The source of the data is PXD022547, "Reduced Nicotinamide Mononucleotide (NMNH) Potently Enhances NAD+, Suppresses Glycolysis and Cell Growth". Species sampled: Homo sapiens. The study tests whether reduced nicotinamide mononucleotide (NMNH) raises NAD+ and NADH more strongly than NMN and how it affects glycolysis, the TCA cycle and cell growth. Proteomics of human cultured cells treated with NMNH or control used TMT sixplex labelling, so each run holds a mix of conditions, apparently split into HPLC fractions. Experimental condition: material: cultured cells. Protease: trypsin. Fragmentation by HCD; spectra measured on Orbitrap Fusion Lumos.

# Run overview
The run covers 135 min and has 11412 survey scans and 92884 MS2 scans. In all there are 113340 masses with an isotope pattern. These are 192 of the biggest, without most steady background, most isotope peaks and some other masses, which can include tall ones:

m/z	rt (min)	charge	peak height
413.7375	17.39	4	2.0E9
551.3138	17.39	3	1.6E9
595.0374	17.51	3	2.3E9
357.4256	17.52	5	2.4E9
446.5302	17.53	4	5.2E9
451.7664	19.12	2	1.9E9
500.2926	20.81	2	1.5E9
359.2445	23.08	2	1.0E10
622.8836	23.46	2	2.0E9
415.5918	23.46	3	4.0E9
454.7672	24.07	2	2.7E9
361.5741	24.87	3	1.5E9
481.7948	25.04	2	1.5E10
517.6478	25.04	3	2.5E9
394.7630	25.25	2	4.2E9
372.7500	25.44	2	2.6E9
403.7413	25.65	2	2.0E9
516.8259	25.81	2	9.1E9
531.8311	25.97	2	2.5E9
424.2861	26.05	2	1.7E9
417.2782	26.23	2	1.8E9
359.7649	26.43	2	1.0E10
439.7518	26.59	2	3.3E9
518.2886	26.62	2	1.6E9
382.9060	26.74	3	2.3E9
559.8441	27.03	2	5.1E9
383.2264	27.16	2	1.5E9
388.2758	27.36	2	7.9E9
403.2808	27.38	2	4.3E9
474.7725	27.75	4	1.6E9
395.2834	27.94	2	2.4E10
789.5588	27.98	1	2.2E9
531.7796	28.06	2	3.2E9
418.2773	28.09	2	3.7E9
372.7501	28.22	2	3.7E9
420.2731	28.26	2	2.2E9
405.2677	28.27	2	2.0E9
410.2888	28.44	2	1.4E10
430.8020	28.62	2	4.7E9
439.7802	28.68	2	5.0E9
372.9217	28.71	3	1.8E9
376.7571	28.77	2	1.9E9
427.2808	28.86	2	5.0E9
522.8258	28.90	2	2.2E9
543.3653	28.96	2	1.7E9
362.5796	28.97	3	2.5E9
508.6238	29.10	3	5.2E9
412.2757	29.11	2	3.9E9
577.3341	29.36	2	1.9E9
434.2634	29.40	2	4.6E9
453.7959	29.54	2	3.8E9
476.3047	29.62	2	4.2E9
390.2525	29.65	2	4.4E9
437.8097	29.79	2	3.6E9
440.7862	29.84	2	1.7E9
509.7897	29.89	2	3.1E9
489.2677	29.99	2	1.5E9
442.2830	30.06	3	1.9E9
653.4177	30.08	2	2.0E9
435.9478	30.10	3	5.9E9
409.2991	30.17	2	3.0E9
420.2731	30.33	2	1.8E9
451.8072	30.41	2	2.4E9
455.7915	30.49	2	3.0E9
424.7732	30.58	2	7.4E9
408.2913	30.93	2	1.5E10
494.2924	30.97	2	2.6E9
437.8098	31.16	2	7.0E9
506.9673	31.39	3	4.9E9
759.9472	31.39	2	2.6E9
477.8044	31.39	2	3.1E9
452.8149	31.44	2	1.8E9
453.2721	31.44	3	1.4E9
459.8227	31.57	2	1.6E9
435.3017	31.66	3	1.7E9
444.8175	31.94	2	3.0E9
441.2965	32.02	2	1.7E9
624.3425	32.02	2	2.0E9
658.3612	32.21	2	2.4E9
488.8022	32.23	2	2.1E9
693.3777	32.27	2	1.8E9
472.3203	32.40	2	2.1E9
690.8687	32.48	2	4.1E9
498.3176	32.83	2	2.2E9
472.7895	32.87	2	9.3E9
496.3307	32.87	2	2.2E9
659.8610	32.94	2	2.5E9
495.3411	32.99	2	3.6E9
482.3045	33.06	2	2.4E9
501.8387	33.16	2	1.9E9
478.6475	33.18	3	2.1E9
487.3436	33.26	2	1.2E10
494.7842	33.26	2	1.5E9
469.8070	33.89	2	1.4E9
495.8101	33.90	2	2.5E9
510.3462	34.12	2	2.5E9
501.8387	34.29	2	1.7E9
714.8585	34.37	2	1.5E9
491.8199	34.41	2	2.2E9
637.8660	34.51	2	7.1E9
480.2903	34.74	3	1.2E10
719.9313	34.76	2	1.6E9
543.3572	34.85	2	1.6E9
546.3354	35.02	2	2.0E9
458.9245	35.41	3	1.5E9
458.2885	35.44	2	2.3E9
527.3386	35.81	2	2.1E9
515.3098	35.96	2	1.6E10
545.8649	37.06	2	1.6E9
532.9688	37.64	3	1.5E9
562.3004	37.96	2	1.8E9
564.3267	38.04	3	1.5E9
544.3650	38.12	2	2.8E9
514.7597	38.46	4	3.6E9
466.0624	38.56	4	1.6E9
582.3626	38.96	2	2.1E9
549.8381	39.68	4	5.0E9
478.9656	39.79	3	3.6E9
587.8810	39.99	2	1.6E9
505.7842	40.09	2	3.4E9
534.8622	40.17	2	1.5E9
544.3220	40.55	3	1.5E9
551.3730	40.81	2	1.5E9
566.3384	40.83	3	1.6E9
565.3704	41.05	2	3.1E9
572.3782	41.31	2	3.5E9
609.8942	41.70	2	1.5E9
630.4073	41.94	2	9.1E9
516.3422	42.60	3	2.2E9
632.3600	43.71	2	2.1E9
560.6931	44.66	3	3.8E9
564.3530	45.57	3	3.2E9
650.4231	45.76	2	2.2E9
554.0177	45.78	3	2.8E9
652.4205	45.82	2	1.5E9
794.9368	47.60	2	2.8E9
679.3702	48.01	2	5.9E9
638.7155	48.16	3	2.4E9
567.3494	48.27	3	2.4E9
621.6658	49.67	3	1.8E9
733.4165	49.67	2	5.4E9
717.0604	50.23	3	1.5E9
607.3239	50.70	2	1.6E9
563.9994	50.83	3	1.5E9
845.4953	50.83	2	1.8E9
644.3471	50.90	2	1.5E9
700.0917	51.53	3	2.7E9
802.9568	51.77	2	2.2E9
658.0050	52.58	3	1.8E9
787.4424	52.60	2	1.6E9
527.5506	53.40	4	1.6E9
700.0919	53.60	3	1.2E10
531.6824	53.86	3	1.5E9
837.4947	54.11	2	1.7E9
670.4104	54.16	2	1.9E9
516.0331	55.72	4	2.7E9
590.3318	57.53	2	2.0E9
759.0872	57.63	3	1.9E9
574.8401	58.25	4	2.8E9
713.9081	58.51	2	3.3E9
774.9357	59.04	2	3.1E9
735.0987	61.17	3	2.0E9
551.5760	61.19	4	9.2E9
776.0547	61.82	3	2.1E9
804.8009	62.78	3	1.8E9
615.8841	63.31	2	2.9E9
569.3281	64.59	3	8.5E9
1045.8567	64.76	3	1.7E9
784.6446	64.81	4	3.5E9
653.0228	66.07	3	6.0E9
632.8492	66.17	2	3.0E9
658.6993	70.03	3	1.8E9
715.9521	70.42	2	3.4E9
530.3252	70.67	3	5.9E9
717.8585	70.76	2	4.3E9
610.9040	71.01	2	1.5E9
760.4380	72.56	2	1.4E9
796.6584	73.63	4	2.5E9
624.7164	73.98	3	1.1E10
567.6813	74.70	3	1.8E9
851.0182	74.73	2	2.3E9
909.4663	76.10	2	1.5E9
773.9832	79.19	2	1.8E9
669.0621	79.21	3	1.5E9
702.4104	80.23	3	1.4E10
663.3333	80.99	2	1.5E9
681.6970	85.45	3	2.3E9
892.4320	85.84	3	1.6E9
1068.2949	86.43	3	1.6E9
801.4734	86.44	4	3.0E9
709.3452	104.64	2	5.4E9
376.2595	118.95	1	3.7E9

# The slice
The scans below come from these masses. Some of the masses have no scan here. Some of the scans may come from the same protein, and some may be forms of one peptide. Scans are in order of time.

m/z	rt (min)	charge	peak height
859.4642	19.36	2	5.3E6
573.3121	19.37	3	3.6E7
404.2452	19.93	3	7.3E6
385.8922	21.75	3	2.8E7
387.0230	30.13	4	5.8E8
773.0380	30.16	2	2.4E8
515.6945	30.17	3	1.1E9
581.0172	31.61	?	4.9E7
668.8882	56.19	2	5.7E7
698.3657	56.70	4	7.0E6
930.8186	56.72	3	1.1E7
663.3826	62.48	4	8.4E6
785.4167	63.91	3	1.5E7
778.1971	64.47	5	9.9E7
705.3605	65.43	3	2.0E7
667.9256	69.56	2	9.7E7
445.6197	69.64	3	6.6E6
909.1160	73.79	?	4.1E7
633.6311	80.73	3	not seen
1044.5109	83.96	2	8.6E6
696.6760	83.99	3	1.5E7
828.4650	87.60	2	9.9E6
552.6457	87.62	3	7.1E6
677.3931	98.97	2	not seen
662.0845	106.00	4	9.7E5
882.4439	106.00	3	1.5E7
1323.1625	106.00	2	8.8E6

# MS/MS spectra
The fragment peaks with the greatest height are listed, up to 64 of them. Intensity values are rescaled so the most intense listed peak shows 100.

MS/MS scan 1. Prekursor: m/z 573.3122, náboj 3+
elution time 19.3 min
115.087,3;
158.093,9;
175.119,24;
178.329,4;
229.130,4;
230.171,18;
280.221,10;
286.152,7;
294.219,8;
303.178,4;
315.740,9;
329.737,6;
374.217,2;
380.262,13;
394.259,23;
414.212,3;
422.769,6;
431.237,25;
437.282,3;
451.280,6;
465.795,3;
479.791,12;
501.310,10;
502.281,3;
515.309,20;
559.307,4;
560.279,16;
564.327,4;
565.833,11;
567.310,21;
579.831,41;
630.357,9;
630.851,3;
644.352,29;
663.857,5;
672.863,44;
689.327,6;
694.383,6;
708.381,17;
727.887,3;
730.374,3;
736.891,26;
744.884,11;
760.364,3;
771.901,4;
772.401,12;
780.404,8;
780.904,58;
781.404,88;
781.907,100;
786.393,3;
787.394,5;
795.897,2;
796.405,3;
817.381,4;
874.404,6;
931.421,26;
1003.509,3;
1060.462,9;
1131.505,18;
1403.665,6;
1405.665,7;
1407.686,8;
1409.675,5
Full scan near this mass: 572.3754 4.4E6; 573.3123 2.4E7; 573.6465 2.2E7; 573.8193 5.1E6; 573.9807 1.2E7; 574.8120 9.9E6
Peak labels: 175.119 -> y1 | 303.178 -> y3 | 374.217 -> y4 | 431.237 -> y5 | 560.279 -> y6 | 689.327 -> y7 | 760.364 -> y8 | 817.381 -> y9 | 874.404 -> y10 | 931.421 -> y11 | 1060.462 -> y12 | 1131.505 -> y13 | 294.219 -> b1++ | 329.737 -> b2++ | 394.259 -> b3++ | 422.769 -> b4++ | 451.280 -> b5++ | 479.791 -> b6++ | 515.309 -> b7++ | 579.831 -> b8++ | 644.352 -> b9++ | 672.863 -> b10++ | 708.381 -> b11++ | 736.891 -> b12++ | 158.093 -> y1-NH3 | 229.130 -> y2-NH3 | 286.152 -> y3-NH3 | 414.212 -> y5-NH3 | 663.857 -> b10-H2O++ | 727.887 -> b12-H2O++ | 567.310 -> prec-H2O+++ | 230.171 -> whole tag
Call: [TMT6plex]-K[TMT6plex]AEGGGAEEGAGAR [99%]
Protein: Cleavage and polyadenylation specificity factor subunit 1 (CPSF1, Q10570)

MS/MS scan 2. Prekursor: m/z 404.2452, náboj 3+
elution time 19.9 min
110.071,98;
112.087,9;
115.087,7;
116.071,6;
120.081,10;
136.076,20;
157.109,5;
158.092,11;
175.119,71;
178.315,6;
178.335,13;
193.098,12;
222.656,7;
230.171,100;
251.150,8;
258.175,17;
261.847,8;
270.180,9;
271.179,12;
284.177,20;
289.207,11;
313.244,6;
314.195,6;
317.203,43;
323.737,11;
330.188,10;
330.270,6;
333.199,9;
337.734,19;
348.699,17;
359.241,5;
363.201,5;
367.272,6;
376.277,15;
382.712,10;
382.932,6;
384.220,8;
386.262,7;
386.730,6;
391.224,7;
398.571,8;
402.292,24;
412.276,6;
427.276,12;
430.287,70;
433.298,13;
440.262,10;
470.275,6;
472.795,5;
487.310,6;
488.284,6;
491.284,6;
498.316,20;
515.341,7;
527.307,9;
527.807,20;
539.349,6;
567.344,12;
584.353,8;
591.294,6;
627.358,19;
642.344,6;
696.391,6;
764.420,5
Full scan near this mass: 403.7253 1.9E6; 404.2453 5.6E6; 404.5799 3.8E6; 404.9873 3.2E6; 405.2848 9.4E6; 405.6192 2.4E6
Peak labels: 175.119 -> y1 | 222.656 -> y3++ | 515.341 -> y4 | 258.175 -> y4++ | 391.224 -> y6++ | 317.203 -> b1 | 430.287 -> b2 | 567.344 -> b3 | 284.177 -> b3++ | 696.391 -> b4 | 348.699 -> b4++ | 384.220 -> b5++ | 157.109 -> y1-H2O | 158.092 -> y1-NH3 | 314.195 -> y2-NH3 | 427.276 -> y3-NH3 | 498.316 -> y4-NH3 | 627.358 -> y5-NH3 | 764.420 -> y6-NH3 | 382.712 -> y6-NH3++ | 412.276 -> b2-H2O | 289.207 -> a1 | 402.292 -> a2 | 539.349 -> a3 | 398.571 -> prec-NH3+++ | 251.150 -> internal IH | 470.275 -> internal EALR | 110.071 -> immonium H | 112.087 -> immonium R-NH3 | 230.171 -> whole tag
Call: [TMT6plex]-SIHEALRR [99%]
Protein: Junction-mediating and -regulatory protein (JMY, Q8N9B5)

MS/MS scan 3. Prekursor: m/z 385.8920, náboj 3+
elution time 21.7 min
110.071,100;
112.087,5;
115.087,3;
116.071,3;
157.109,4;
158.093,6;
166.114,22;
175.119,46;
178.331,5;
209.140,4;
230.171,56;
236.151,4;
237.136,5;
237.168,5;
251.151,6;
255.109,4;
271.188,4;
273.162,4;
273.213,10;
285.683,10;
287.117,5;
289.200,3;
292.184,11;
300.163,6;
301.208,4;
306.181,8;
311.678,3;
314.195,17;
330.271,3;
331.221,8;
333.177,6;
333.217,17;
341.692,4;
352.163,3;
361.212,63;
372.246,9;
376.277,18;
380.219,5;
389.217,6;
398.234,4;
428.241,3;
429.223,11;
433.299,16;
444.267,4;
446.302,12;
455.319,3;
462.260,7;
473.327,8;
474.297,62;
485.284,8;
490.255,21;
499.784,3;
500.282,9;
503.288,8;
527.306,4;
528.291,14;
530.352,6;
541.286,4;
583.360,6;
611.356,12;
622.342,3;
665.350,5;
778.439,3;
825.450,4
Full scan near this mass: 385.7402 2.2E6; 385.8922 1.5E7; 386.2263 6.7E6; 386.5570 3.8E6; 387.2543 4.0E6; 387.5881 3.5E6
Peak labels: 175.119 -> y1 | 331.221 -> y2 | 166.114 -> y2++ | 273.162 -> y4++ | 341.692 -> y5++ | 398.234 -> y6++ | 361.212 -> b1 | 474.297 -> b2 | 611.356 -> b3 | 306.181 -> b3++ | 825.450 -> b5 | 157.109 -> y1-H2O | 158.093 -> y1-NH3 | 314.195 -> y2-NH3 | 428.241 -> y3-H2O | 429.223 -> y3-NH3 | 527.306 -> y4-H2O | 528.291 -> y4-NH3 | 665.350 -> y5-NH3 | 333.177 -> y5-NH3++ | 778.439 -> y6-NH3 | 333.217 -> a1 | 446.302 -> a2 | 583.360 -> a3 | 380.219 -> prec-NH3+++ | 209.140 -> internal HV-CO | 237.136 -> internal HV | 251.151 -> internal LH | 352.163 -> internal HVD | 110.071 -> immonium H | 112.087 -> immonium R-NH3 | 230.171 -> whole tag
Call: [TMT6plex]-MLHVDRR [99%]
Protein: Cleavage and polyadenylation specificity factor subunit 1 (CPSF1, Q10570)

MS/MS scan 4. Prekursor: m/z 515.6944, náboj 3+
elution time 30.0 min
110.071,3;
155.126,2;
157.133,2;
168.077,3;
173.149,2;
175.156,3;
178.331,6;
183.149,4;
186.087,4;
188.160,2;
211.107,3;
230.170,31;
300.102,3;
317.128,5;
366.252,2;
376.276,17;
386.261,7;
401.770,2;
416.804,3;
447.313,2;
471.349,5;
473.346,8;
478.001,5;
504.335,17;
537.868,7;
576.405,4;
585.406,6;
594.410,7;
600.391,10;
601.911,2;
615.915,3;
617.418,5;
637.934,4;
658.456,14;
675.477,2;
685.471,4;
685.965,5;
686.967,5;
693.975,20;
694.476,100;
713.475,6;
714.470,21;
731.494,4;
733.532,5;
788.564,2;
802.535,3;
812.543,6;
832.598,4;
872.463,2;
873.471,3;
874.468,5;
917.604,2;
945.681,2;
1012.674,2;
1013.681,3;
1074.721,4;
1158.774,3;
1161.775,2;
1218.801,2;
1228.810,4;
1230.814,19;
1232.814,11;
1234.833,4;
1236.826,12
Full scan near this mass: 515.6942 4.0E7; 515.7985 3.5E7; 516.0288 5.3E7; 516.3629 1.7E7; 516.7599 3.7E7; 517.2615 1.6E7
Peak labels: 376.276 -> y1 | 733.532 -> y2 | 832.598 -> y3 | 416.804 -> y3++ | 945.681 -> y4 | 473.346 -> y4++ | 1074.721 -> y5 | 537.868 -> y5++ | 478.001 -> y6+++ | 471.349 -> b2 | 600.391 -> b3 | 713.475 -> b4 | 812.543 -> b5 | 585.406 -> b6++ | 230.170 -> whole tag
Call: IK[TMT6plex]EIVK[TMT6plex]K[TMT6plex] [95%]
Protein: Heat shock protein HSP 90-alpha (HSP90AA1, P07900) (or a close relative)

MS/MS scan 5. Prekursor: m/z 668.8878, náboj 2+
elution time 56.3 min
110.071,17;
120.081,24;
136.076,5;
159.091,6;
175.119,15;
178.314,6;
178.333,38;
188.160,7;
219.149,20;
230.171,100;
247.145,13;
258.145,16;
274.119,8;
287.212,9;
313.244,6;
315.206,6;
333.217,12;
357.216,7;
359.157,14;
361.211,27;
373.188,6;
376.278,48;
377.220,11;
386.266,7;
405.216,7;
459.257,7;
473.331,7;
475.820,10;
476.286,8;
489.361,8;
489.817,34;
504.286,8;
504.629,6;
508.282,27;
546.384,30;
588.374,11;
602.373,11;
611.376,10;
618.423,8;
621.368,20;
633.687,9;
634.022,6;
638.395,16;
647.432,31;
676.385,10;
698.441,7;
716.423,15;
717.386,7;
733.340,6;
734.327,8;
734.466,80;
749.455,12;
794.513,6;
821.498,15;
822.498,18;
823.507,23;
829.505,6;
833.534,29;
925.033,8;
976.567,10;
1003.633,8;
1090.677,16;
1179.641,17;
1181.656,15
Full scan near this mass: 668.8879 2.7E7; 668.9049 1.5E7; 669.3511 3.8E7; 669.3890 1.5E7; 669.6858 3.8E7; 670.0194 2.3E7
Peak labels: 359.157 -> y3 | 716.423 -> y4 | 829.505 -> y5 | 976.567 -> y6 | 361.211 -> b1 | 508.282 -> b2 | 621.368 -> b3 | 489.817 -> b4++ | 602.373 -> b6++ | 333.217 -> a1 | 120.081 -> immonium F | 230.171 -> whole tag
Call: [TMT6plex]-MFLK[TMT6plex]PQD [95%]
Protein: M-phase phosphoprotein 6 (MPHOSPH6, Q99547)

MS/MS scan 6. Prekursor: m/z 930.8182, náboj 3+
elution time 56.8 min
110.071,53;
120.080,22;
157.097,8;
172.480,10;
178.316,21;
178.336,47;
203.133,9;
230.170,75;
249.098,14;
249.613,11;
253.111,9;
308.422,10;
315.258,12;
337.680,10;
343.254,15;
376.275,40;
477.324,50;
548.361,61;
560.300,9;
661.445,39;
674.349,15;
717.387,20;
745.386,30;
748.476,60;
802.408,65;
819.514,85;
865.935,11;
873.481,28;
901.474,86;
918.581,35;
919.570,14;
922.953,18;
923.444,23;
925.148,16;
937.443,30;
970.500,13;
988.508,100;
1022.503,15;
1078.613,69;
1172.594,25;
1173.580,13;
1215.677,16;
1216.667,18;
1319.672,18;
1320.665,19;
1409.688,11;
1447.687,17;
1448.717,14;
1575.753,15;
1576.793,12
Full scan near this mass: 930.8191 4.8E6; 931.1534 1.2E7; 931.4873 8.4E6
Peak labels: 376.275 -> y1 | 477.324 -> y2 | 548.361 -> y3 | 661.445 -> y4 | 748.476 -> y5 | 819.514 -> y6 | 918.581 -> y7 | 1078.613 -> y8 | 1215.677 -> y9 | 343.254 -> b1 | 674.349 -> b4 | 745.386 -> b5 | 802.408 -> b6 | 901.474 -> b7 | 988.508 -> b8 | 1172.594 -> b10 | 1319.672 -> b11 | 970.500 -> b8-H2O | 315.258 -> a1 | 717.387 -> a5 | 873.481 -> a7 | 925.148 -> prec-NH3+++ | 157.097 -> internal GV | 110.071 -> immonium H | 120.080 -> immonium F | 230.170 -> whole tag | 1320.665 -> b11 M+1
Call: [TMT6plex]-LGC[Carbamidomethyl]NAGVSPSFQQHC[Carbamidomethyl]VASLATK[TMT6plex] [99%]
Protein: Inositol-tetrakisphosphate 1-kinase (ITPK1, Q13572)

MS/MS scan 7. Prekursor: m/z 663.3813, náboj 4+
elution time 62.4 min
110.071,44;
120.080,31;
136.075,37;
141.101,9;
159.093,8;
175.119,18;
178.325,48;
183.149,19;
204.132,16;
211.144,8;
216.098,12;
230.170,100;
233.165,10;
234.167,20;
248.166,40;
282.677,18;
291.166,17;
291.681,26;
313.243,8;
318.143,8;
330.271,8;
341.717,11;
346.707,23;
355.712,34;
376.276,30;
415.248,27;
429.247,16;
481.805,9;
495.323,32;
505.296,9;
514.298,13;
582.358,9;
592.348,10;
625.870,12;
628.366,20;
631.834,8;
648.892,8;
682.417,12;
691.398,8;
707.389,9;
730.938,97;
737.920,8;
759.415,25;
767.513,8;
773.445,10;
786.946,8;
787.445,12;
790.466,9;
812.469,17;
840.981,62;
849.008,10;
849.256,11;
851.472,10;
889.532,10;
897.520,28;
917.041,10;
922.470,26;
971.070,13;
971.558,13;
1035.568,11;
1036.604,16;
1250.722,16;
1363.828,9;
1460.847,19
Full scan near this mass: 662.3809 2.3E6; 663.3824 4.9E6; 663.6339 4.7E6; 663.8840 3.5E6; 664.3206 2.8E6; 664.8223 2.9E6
Peak labels: 175.119 -> y1 | 790.466 -> y4 | 889.532 -> y5 | 1036.604 -> y6 | 1250.722 -> y8 | 625.870 -> y8++ | 1363.828 -> y9 | 682.417 -> y9++ | 1460.847 -> y10 | 730.938 -> y10++ | 812.469 -> y11++ | 840.981 -> y12++ | 897.520 -> y13++ | 971.070 -> y14++ | 495.323 -> b2 | 248.166 -> b2++ | 582.358 -> b3 | 291.681 -> b3++ | 355.712 -> b4++ | 429.247 -> b5++ | 514.298 -> b7++ | 773.445 -> y4-NH3 | 282.677 -> b3-H2O++ | 346.707 -> b4-H2O++ | 505.296 -> b7-H2O++ | 330.271 -> a1 | 183.149 -> internal PI-CO | 211.144 -> internal PI | 216.098 -> internal SQ | 318.143 -> internal GYP | 110.071 -> immonium H | 120.080 -> immonium F | 136.075 -> immonium Y | 230.170 -> whole tag
Call: K[TMT6plex]HSQFIGYPITLFVEK[TMT6plex]ER [95%]
Protein: Heat shock protein HSP 90-alpha (HSP90AA1, P07900)

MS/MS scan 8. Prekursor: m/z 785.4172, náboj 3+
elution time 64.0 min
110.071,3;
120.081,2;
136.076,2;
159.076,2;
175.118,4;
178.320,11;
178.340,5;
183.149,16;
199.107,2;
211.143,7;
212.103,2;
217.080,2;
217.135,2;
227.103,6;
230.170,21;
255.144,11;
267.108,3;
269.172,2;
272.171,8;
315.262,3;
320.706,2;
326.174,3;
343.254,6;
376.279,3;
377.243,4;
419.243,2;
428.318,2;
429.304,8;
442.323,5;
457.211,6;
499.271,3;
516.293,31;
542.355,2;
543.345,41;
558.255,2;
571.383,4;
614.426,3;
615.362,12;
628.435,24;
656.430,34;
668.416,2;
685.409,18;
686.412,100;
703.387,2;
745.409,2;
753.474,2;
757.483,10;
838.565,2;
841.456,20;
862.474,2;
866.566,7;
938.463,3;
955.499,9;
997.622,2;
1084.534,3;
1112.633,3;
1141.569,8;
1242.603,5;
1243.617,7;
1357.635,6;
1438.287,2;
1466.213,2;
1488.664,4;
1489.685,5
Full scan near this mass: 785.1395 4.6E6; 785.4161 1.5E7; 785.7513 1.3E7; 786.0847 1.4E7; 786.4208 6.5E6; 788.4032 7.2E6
Peak labels: 175.118 -> y1 | 272.171 -> y2 | 419.243 -> y3 | 516.293 -> y4 | 615.362 -> y5 | 841.456 -> y7 | 955.499 -> y8 | 1084.534 -> y9 | 1141.569 -> y10 | 1242.603 -> y11 | 1357.635 -> y12 | 1488.664 -> y13 | 429.304 -> b2 | 543.345 -> b3 | 656.430 -> b4 | 753.474 -> b5 | 377.243 -> b5++ | 866.566 -> b6 | 997.622 -> b7 | 1112.633 -> b8 | 255.144 -> y2-NH3 | 499.271 -> y4-NH3 | 938.463 -> y8-NH3 | 628.435 -> a4 | 838.565 -> a6 | 159.076 -> internal TG | 183.149 -> internal IP-CO | 199.107 -> internal PE-CO | 211.143 -> internal IP | 212.103 -> internal NP | 217.080 -> internal DT | 227.103 -> internal PE | 457.211 -> internal PIMD | 558.255 -> internal PIMDT | 120.081 -> immonium F | 230.170 -> whole tag | 1243.617 -> y11 M+1
Call: K[TMT6plex]ANIPIMDTGENPEVPFPR [95%]
Protein: V-type proton ATPase 116 kDa subunit a 1 (ATP6V0A1, Q93050)

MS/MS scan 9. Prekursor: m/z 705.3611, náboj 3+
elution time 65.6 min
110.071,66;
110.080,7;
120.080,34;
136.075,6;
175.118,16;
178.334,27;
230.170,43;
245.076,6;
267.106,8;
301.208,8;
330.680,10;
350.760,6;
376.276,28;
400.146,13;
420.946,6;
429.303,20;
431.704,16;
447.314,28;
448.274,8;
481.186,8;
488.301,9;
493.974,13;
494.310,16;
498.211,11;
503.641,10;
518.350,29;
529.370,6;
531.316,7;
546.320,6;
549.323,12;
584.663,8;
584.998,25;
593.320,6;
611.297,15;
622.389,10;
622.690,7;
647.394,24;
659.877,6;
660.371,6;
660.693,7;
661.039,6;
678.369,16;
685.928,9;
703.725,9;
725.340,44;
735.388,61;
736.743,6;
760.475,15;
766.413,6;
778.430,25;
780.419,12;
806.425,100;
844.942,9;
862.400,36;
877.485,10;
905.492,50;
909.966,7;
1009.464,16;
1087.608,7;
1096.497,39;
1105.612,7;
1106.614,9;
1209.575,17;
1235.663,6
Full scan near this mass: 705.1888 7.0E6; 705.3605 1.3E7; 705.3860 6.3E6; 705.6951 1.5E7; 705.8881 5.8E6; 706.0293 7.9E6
Peak labels: 175.118 -> y1 | 498.211 -> y3 | 611.297 -> y4 | 725.340 -> y5 | 862.400 -> y6 | 431.704 -> y6++ | 1009.464 -> y7 | 1096.497 -> y8 | 1209.575 -> y9 | 301.208 -> b1 | 448.274 -> b2 | 549.323 -> b3 | 678.369 -> b4 | 735.388 -> b5 | 806.425 -> b6 | 905.492 -> b7 | 1105.612 -> b9 | 481.186 -> y3-NH3 | 531.316 -> b3-H2O | 1087.608 -> b9-H2O | 778.430 -> a6 | 110.071 -> immonium H | 120.080 -> immonium F | 136.075 -> immonium Y | 230.170 -> whole tag | 1106.614 -> b9 M+1
Call: [TMT6plex]-AFTEGAVLSFHNIC[Carbamidomethyl]YR [99%]
Protein: Broad substrate specificity ATP-binding cassette transporter ABCG2 (ABCG2, Q9UNQ0)

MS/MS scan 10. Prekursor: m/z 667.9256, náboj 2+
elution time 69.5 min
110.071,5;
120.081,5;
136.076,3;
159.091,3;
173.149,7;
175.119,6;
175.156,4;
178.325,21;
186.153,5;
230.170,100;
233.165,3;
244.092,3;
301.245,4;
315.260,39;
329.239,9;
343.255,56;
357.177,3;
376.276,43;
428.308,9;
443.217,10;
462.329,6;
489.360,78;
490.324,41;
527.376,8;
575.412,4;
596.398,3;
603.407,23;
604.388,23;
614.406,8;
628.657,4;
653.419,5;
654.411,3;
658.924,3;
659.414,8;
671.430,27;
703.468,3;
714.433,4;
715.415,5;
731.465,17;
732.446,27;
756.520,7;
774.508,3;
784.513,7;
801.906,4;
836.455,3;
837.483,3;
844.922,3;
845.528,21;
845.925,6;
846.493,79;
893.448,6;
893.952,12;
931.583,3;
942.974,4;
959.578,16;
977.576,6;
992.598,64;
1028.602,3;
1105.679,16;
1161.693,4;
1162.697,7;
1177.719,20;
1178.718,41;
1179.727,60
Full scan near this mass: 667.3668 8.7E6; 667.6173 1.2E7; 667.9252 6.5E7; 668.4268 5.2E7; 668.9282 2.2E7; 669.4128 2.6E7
Peak labels: 376.276 -> y1 | 489.360 -> y2 | 604.388 -> y3 | 732.446 -> y4 | 845.528 -> y5 | 992.598 -> y6 | 343.255 -> b1 | 490.324 -> b2 | 603.407 -> b3 | 731.465 -> b4 | 846.493 -> b5 | 959.578 -> b6 | 715.415 -> y4-NH3 | 714.433 -> b4-NH3 | 315.260 -> a1 | 462.329 -> a2 | 575.412 -> a3 | 703.468 -> a4 | 931.583 -> a6 | 658.924 -> prec-H2O++ | 659.414 -> prec-NH3++ | 244.092 -> internal QD | 357.177 -> internal LQD | 120.081 -> immonium F | 230.170 -> whole tag
Call: [TMT6plex]-IFLQDIK[TMT6plex] [99%]
Protein: Ferritin heavy chain (FTH1, P02794)

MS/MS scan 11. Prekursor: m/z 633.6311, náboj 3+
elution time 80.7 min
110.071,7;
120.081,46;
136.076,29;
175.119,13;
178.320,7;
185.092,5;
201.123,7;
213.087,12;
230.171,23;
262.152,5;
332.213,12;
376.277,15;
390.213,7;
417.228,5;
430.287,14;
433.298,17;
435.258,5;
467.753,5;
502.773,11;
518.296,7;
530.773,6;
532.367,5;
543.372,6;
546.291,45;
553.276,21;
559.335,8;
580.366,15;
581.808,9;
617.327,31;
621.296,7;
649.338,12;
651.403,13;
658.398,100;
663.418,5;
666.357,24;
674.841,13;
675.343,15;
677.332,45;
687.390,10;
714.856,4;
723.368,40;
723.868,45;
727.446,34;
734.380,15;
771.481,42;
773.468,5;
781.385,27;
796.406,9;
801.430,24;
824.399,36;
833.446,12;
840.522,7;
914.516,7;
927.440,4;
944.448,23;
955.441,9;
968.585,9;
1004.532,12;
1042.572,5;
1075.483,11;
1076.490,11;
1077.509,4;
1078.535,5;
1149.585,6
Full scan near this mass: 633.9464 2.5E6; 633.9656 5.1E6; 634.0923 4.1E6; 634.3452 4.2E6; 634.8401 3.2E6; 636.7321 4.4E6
Peak labels: 175.119 -> y1 | 262.152 -> y2 | 390.213 -> y3 | 553.276 -> y4 | 666.357 -> y5 | 781.385 -> y6 | 944.448 -> y7 | 1075.483 -> y8 | 546.291 -> b3 | 677.332 -> b4 | 824.399 -> b5 | 955.441 -> b6 | 649.338 -> y5-NH3 | 518.296 -> a3 | 796.406 -> a5 | 927.440 -> a6 | 120.081 -> immonium F | 136.076 -> immonium Y | 230.171 -> whole tag | 1076.490 -> y8 M+1
Call: [TMT6plex]-MGQMFMYDLYQSR [99%]
Protein: Cleavage and polyadenylation specificity factor subunit 2 (CPSF2, Q9P2I0)

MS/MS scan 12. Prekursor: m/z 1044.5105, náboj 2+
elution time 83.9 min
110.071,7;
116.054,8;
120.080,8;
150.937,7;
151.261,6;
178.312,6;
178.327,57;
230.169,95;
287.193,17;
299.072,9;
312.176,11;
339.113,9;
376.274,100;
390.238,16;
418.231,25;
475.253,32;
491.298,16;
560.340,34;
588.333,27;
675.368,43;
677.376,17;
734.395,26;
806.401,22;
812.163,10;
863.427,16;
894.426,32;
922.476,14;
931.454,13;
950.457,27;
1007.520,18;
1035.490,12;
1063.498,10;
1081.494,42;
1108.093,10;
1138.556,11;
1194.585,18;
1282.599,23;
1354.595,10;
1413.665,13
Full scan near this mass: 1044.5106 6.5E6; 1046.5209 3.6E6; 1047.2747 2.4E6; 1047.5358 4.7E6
Peak labels: 376.274 -> y1 | 491.298 -> y2 | 677.376 -> y3 | 734.395 -> y4 | 894.426 -> y5 | 1007.520 -> y6 | 1138.556 -> y7 | 1282.599 -> y9 | 1413.665 -> y10 | 287.193 -> b1 | 418.231 -> b2 | 475.253 -> b3 | 588.333 -> b4 | 675.368 -> b5 | 806.401 -> b6 | 863.427 -> b7 | 950.457 -> b8 | 1081.494 -> b9 | 1194.585 -> b10 | 1354.595 -> b11 | 1063.498 -> b9-H2O | 390.238 -> a2 | 560.340 -> a4 | 1035.490 -> prec-H2O++ | 230.169 -> whole tag
Call: [TMT6plex]-GMGLSMGSMIC[Carbamidomethyl]GWDK[TMT6plex] [99%]
Protein: Proteasome subunit beta type-8 (PSMB8, P28062)

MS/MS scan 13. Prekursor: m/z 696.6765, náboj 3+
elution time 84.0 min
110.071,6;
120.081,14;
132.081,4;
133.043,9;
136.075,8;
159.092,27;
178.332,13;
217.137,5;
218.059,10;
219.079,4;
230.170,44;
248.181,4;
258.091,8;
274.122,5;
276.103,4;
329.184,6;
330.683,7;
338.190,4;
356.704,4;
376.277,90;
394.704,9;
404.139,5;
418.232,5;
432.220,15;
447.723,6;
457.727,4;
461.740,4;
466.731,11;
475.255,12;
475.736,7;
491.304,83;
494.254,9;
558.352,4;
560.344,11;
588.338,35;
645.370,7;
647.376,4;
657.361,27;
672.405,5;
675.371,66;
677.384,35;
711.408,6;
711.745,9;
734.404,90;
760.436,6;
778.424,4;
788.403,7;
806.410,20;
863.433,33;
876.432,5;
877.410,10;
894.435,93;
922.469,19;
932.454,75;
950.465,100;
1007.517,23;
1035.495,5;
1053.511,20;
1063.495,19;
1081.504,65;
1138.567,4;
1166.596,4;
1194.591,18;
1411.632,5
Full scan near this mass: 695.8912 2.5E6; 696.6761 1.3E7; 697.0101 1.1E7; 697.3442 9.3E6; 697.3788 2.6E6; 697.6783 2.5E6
The same neutral mass as scan 12, at another charge and at about the same time. The peaks in common include scan 12's b10, y1, y2, y3, y4, y5, y6 and y7.
Peak labels: 376.277 -> y1 | 491.304 -> y2 | 677.384 -> y3 | 734.404 -> y4 | 894.435 -> y5 | 447.723 -> y5++ | 1007.517 -> y6 | 1138.567 -> y7 | 418.232 -> b2 | 475.255 -> b3 | 588.338 -> b4 | 675.371 -> b5 | 806.410 -> b6 | 863.433 -> b7 | 950.465 -> b8 | 1081.504 -> b9 | 1194.591 -> b10 | 1411.632 -> b12 | 330.683 -> y3-NH3++ | 876.432 -> y5-H2O | 877.410 -> y5-NH3 | 657.361 -> b5-H2O | 788.403 -> b6-H2O | 932.454 -> b8-H2O | 1063.495 -> b9-H2O | 560.344 -> a4 | 647.376 -> a5 | 922.469 -> a8 | 1053.511 -> a9 | 1166.596 -> a10 | 218.059 -> internal C[Carbamidomethyl]G | 219.079 -> internal SM | 258.091 -> internal SMG-H2O | 274.122 -> internal IC[Carbamidomethyl] | 276.103 -> internal SMG | 404.139 -> internal C[Carbamidomethyl]GW | 133.043 -> immonium C(cam) | 159.092 -> immonium W | 230.170 -> whole tag
Call: [TMT6plex]-GMGLSMGSMIC[Carbamidomethyl]GWDK[TMT6plex] [99%]
Protein: Proteasome subunit beta type-8 (PSMB8, P28062)

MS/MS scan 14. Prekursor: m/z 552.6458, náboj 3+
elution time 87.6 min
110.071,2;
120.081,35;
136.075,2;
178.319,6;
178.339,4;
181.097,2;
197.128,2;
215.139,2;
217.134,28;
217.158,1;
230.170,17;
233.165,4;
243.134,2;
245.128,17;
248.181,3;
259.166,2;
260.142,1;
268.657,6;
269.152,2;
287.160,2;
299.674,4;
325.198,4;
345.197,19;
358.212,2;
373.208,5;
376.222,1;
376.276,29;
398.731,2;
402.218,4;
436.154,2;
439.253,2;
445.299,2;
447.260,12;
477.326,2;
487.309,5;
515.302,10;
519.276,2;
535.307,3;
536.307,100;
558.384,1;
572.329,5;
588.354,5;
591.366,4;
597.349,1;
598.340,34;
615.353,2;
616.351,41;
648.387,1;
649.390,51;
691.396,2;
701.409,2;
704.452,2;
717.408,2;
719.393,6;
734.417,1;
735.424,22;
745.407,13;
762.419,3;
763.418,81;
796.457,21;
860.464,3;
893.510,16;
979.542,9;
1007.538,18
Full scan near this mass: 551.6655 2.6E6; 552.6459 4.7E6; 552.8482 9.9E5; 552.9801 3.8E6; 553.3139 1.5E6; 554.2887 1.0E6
Peak labels: 376.276 -> y1 | 536.307 -> y2 | 268.657 -> y2++ | 649.390 -> y3 | 325.198 -> y3++ | 796.457 -> y4 | 398.731 -> y4++ | 893.510 -> y5 | 447.260 -> y5++ | 345.197 -> b1 | 402.218 -> b2 | 515.302 -> b3 | 616.351 -> b4 | 763.418 -> b5 | 860.464 -> b6 | 1007.538 -> b7 | 519.276 -> y2-NH3 | 260.142 -> y2-NH3++ | 598.340 -> b4-H2O | 745.407 -> b5-H2O | 487.309 -> a3 | 588.354 -> a4 | 735.424 -> a5 | 979.542 -> a7 | 197.128 -> internal LT-H2O | 215.139 -> internal LT | 217.134 -> internal FP-CO | 245.128 -> internal FP | 358.212 -> internal PFI | 120.081 -> immonium F | 230.170 -> whole tag
Call: [TMT6plex]-N[Deamidated]GLTFPFIC[Carbamidomethyl]K[TMT6plex] [99%]
Protein: Inositol-tetrakisphosphate 1-kinase (ITPK1, Q13572)

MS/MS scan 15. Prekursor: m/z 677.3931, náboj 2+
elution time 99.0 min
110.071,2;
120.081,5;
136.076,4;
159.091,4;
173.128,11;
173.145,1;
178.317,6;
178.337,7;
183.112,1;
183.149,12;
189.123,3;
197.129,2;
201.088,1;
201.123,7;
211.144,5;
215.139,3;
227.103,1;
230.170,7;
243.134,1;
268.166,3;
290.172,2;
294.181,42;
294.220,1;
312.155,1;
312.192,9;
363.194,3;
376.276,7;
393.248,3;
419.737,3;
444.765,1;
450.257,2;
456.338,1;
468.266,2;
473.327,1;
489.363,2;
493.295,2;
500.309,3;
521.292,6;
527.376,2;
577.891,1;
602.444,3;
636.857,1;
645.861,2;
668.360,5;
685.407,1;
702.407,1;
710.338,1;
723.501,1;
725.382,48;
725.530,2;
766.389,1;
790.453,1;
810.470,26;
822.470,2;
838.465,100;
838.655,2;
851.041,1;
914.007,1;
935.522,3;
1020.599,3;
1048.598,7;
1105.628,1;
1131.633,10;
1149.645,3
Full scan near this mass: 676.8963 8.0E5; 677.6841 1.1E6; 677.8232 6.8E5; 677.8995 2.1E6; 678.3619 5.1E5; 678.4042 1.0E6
Peak labels: none
Call: no reliable match

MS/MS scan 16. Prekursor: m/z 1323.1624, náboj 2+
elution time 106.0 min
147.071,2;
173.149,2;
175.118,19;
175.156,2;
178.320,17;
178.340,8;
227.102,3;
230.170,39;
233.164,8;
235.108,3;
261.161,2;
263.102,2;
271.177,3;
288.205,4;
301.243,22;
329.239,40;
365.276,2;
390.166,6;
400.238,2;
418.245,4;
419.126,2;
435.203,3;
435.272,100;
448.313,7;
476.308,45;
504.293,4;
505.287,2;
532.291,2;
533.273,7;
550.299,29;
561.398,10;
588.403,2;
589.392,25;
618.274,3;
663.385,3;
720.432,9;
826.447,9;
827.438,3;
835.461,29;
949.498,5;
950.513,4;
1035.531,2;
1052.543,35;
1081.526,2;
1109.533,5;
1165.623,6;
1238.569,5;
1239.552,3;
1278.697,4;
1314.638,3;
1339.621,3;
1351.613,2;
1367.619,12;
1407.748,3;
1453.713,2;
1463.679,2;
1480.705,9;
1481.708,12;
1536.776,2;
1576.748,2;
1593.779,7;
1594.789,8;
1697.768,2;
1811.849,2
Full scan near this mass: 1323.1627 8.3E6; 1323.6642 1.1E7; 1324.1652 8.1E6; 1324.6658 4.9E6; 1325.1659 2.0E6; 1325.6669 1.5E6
Peak labels: 175.118 -> y1 | 288.205 -> y2 | 435.272 -> y3 | 550.299 -> y4 | 663.385 -> y5 | 826.447 -> y6 | 1052.543 -> y8 | 1165.623 -> y9 | 1278.697 -> y10 | 1407.748 -> y11 | 1536.776 -> y12 | 329.239 -> b1 | 476.308 -> b2 | 589.392 -> b3 | 720.432 -> b4 | 835.461 -> b5 | 949.498 -> b6 | 1109.533 -> b7 | 1238.569 -> b8 | 1367.619 -> b9 | 1480.705 -> b10 | 1593.779 -> b11 | 271.177 -> y2-NH3 | 418.245 -> y3-NH3 | 532.291 -> y4-H2O | 533.273 -> y4-NH3 | 1463.679 -> b10-NH3 | 1576.748 -> b11-NH3 | 301.243 -> a1 | 448.313 -> a2 | 561.398 -> a3 | 1339.621 -> a9 | 1314.638 -> prec-NH3++ | 227.102 -> internal PE | 233.164 -> internal FI-CO | 235.108 -> internal N[Deamidated]F-CO | 261.161 -> internal FI | 263.102 -> internal N[Deamidated]F | 390.166 -> internal PEY | 419.126 -> internal C[Carbamidomethyl]EE | 618.274 -> internal PEYLN[Deamidated] | 230.170 -> whole tag | 1481.708 -> b10 M+1 | 1594.789 -> b11 M+1
Call: [TMT6plex]-VFIMDNC[Carbamidomethyl]EELIPEYLN[Deamidated]FIR [99%]
Protein: Heat shock protein HSP 90-alpha (HSP90AA1, P07900)

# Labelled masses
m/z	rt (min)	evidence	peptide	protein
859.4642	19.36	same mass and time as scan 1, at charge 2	[TMT6plex]-K[TMT6plex]AEGGGAEEGAGAR	CPSF1
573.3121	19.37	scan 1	[TMT6plex]-K[TMT6plex]AEGGGAEEGAGAR	CPSF1
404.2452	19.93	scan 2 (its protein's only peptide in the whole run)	[TMT6plex]-SIHEALRR	JMY (rests on one peptide)
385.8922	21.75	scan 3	[TMT6plex]-MLHVDRR	CPSF1
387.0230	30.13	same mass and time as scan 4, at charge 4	IK[TMT6plex]EIVK[TMT6plex]K[TMT6plex]	HSP90AA1 (or a close relative)
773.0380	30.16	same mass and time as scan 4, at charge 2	IK[TMT6plex]EIVK[TMT6plex]K[TMT6plex]	HSP90AA1 (or a close relative)
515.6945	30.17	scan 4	IK[TMT6plex]EIVK[TMT6plex]K[TMT6plex]	HSP90AA1 (or a close relative)
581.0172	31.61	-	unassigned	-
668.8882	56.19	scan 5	[TMT6plex]-MFLK[TMT6plex]PQD	MPHOSPH6
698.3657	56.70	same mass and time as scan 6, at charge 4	[TMT6plex]-LGC[Carbamidomethyl]NAGVSPSFQQHC[Carbamidomethyl]VASLATK[TMT6plex]	ITPK1
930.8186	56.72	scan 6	[TMT6plex]-LGC[Carbamidomethyl]NAGVSPSFQQHC[Carbamidomethyl]VASLATK[TMT6plex]	ITPK1
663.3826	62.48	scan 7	K[TMT6plex]HSQFIGYPITLFVEK[TMT6plex]ER	HSP90AA1
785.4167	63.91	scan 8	K[TMT6plex]ANIPIMDTGENPEVPFPR	ATP6V0A1
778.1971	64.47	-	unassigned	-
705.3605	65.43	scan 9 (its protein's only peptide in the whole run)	[TMT6plex]-AFTEGAVLSFHNIC[Carbamidomethyl]YR	ABCG2 (rests on one peptide)
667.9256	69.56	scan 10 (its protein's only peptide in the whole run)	[TMT6plex]-IFLQDIK[TMT6plex]	FTH1 (rests on one peptide)
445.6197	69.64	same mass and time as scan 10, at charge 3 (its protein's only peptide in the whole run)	[TMT6plex]-IFLQDIK[TMT6plex]	FTH1 (rests on one peptide)
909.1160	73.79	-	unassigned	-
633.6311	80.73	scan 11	[TMT6plex]-MGQMFMYDLYQSR	CPSF2
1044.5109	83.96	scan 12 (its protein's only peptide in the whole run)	[TMT6plex]-GMGLSMGSMIC[Carbamidomethyl]GWDK[TMT6plex]	PSMB8 (rests on one peptide)
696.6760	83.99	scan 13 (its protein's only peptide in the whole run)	[TMT6plex]-GMGLSMGSMIC[Carbamidomethyl]GWDK[TMT6plex]	PSMB8 (rests on one peptide)
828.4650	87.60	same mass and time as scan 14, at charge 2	[TMT6plex]-N[Deamidated]GLTFPFIC[Carbamidomethyl]K[TMT6plex]	ITPK1
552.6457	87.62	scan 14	[TMT6plex]-N[Deamidated]GLTFPFIC[Carbamidomethyl]K[TMT6plex]	ITPK1
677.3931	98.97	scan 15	unassigned	-
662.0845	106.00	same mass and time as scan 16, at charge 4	[TMT6plex]-VFIMDNC[Carbamidomethyl]EELIPEYLN[Deamidated]FIR	HSP90AA1
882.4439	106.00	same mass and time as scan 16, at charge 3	[TMT6plex]-VFIMDNC[Carbamidomethyl]EELIPEYLN[Deamidated]FIR	HSP90AA1
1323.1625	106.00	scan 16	[TMT6plex]-VFIMDNC[Carbamidomethyl]EELIPEYLN[Deamidated]FIR	HSP90AA1

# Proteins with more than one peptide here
- Scans 1 and 3: 2 peptides of Cleavage and polyadenylation specificity factor subunit 1 (CPSF1, Q10570). These scans cover residues 912-925 and 1383-1389 of its 1443 residues.
- Scans 4, 7 and 16: 3 peptides of Heat shock protein HSP 90-alpha (HSP90AA1, P07900). These scans cover residues 203-226 and 368-386 of its 732 residues. 1 of the peptides could also come from a close relative.
- Scans 6 and 14: 2 peptides of Inositol-tetrakisphosphate 1-kinase (ITPK1, Q13572). These scans cover residues 148-157 and 389-410 of its 414 residues.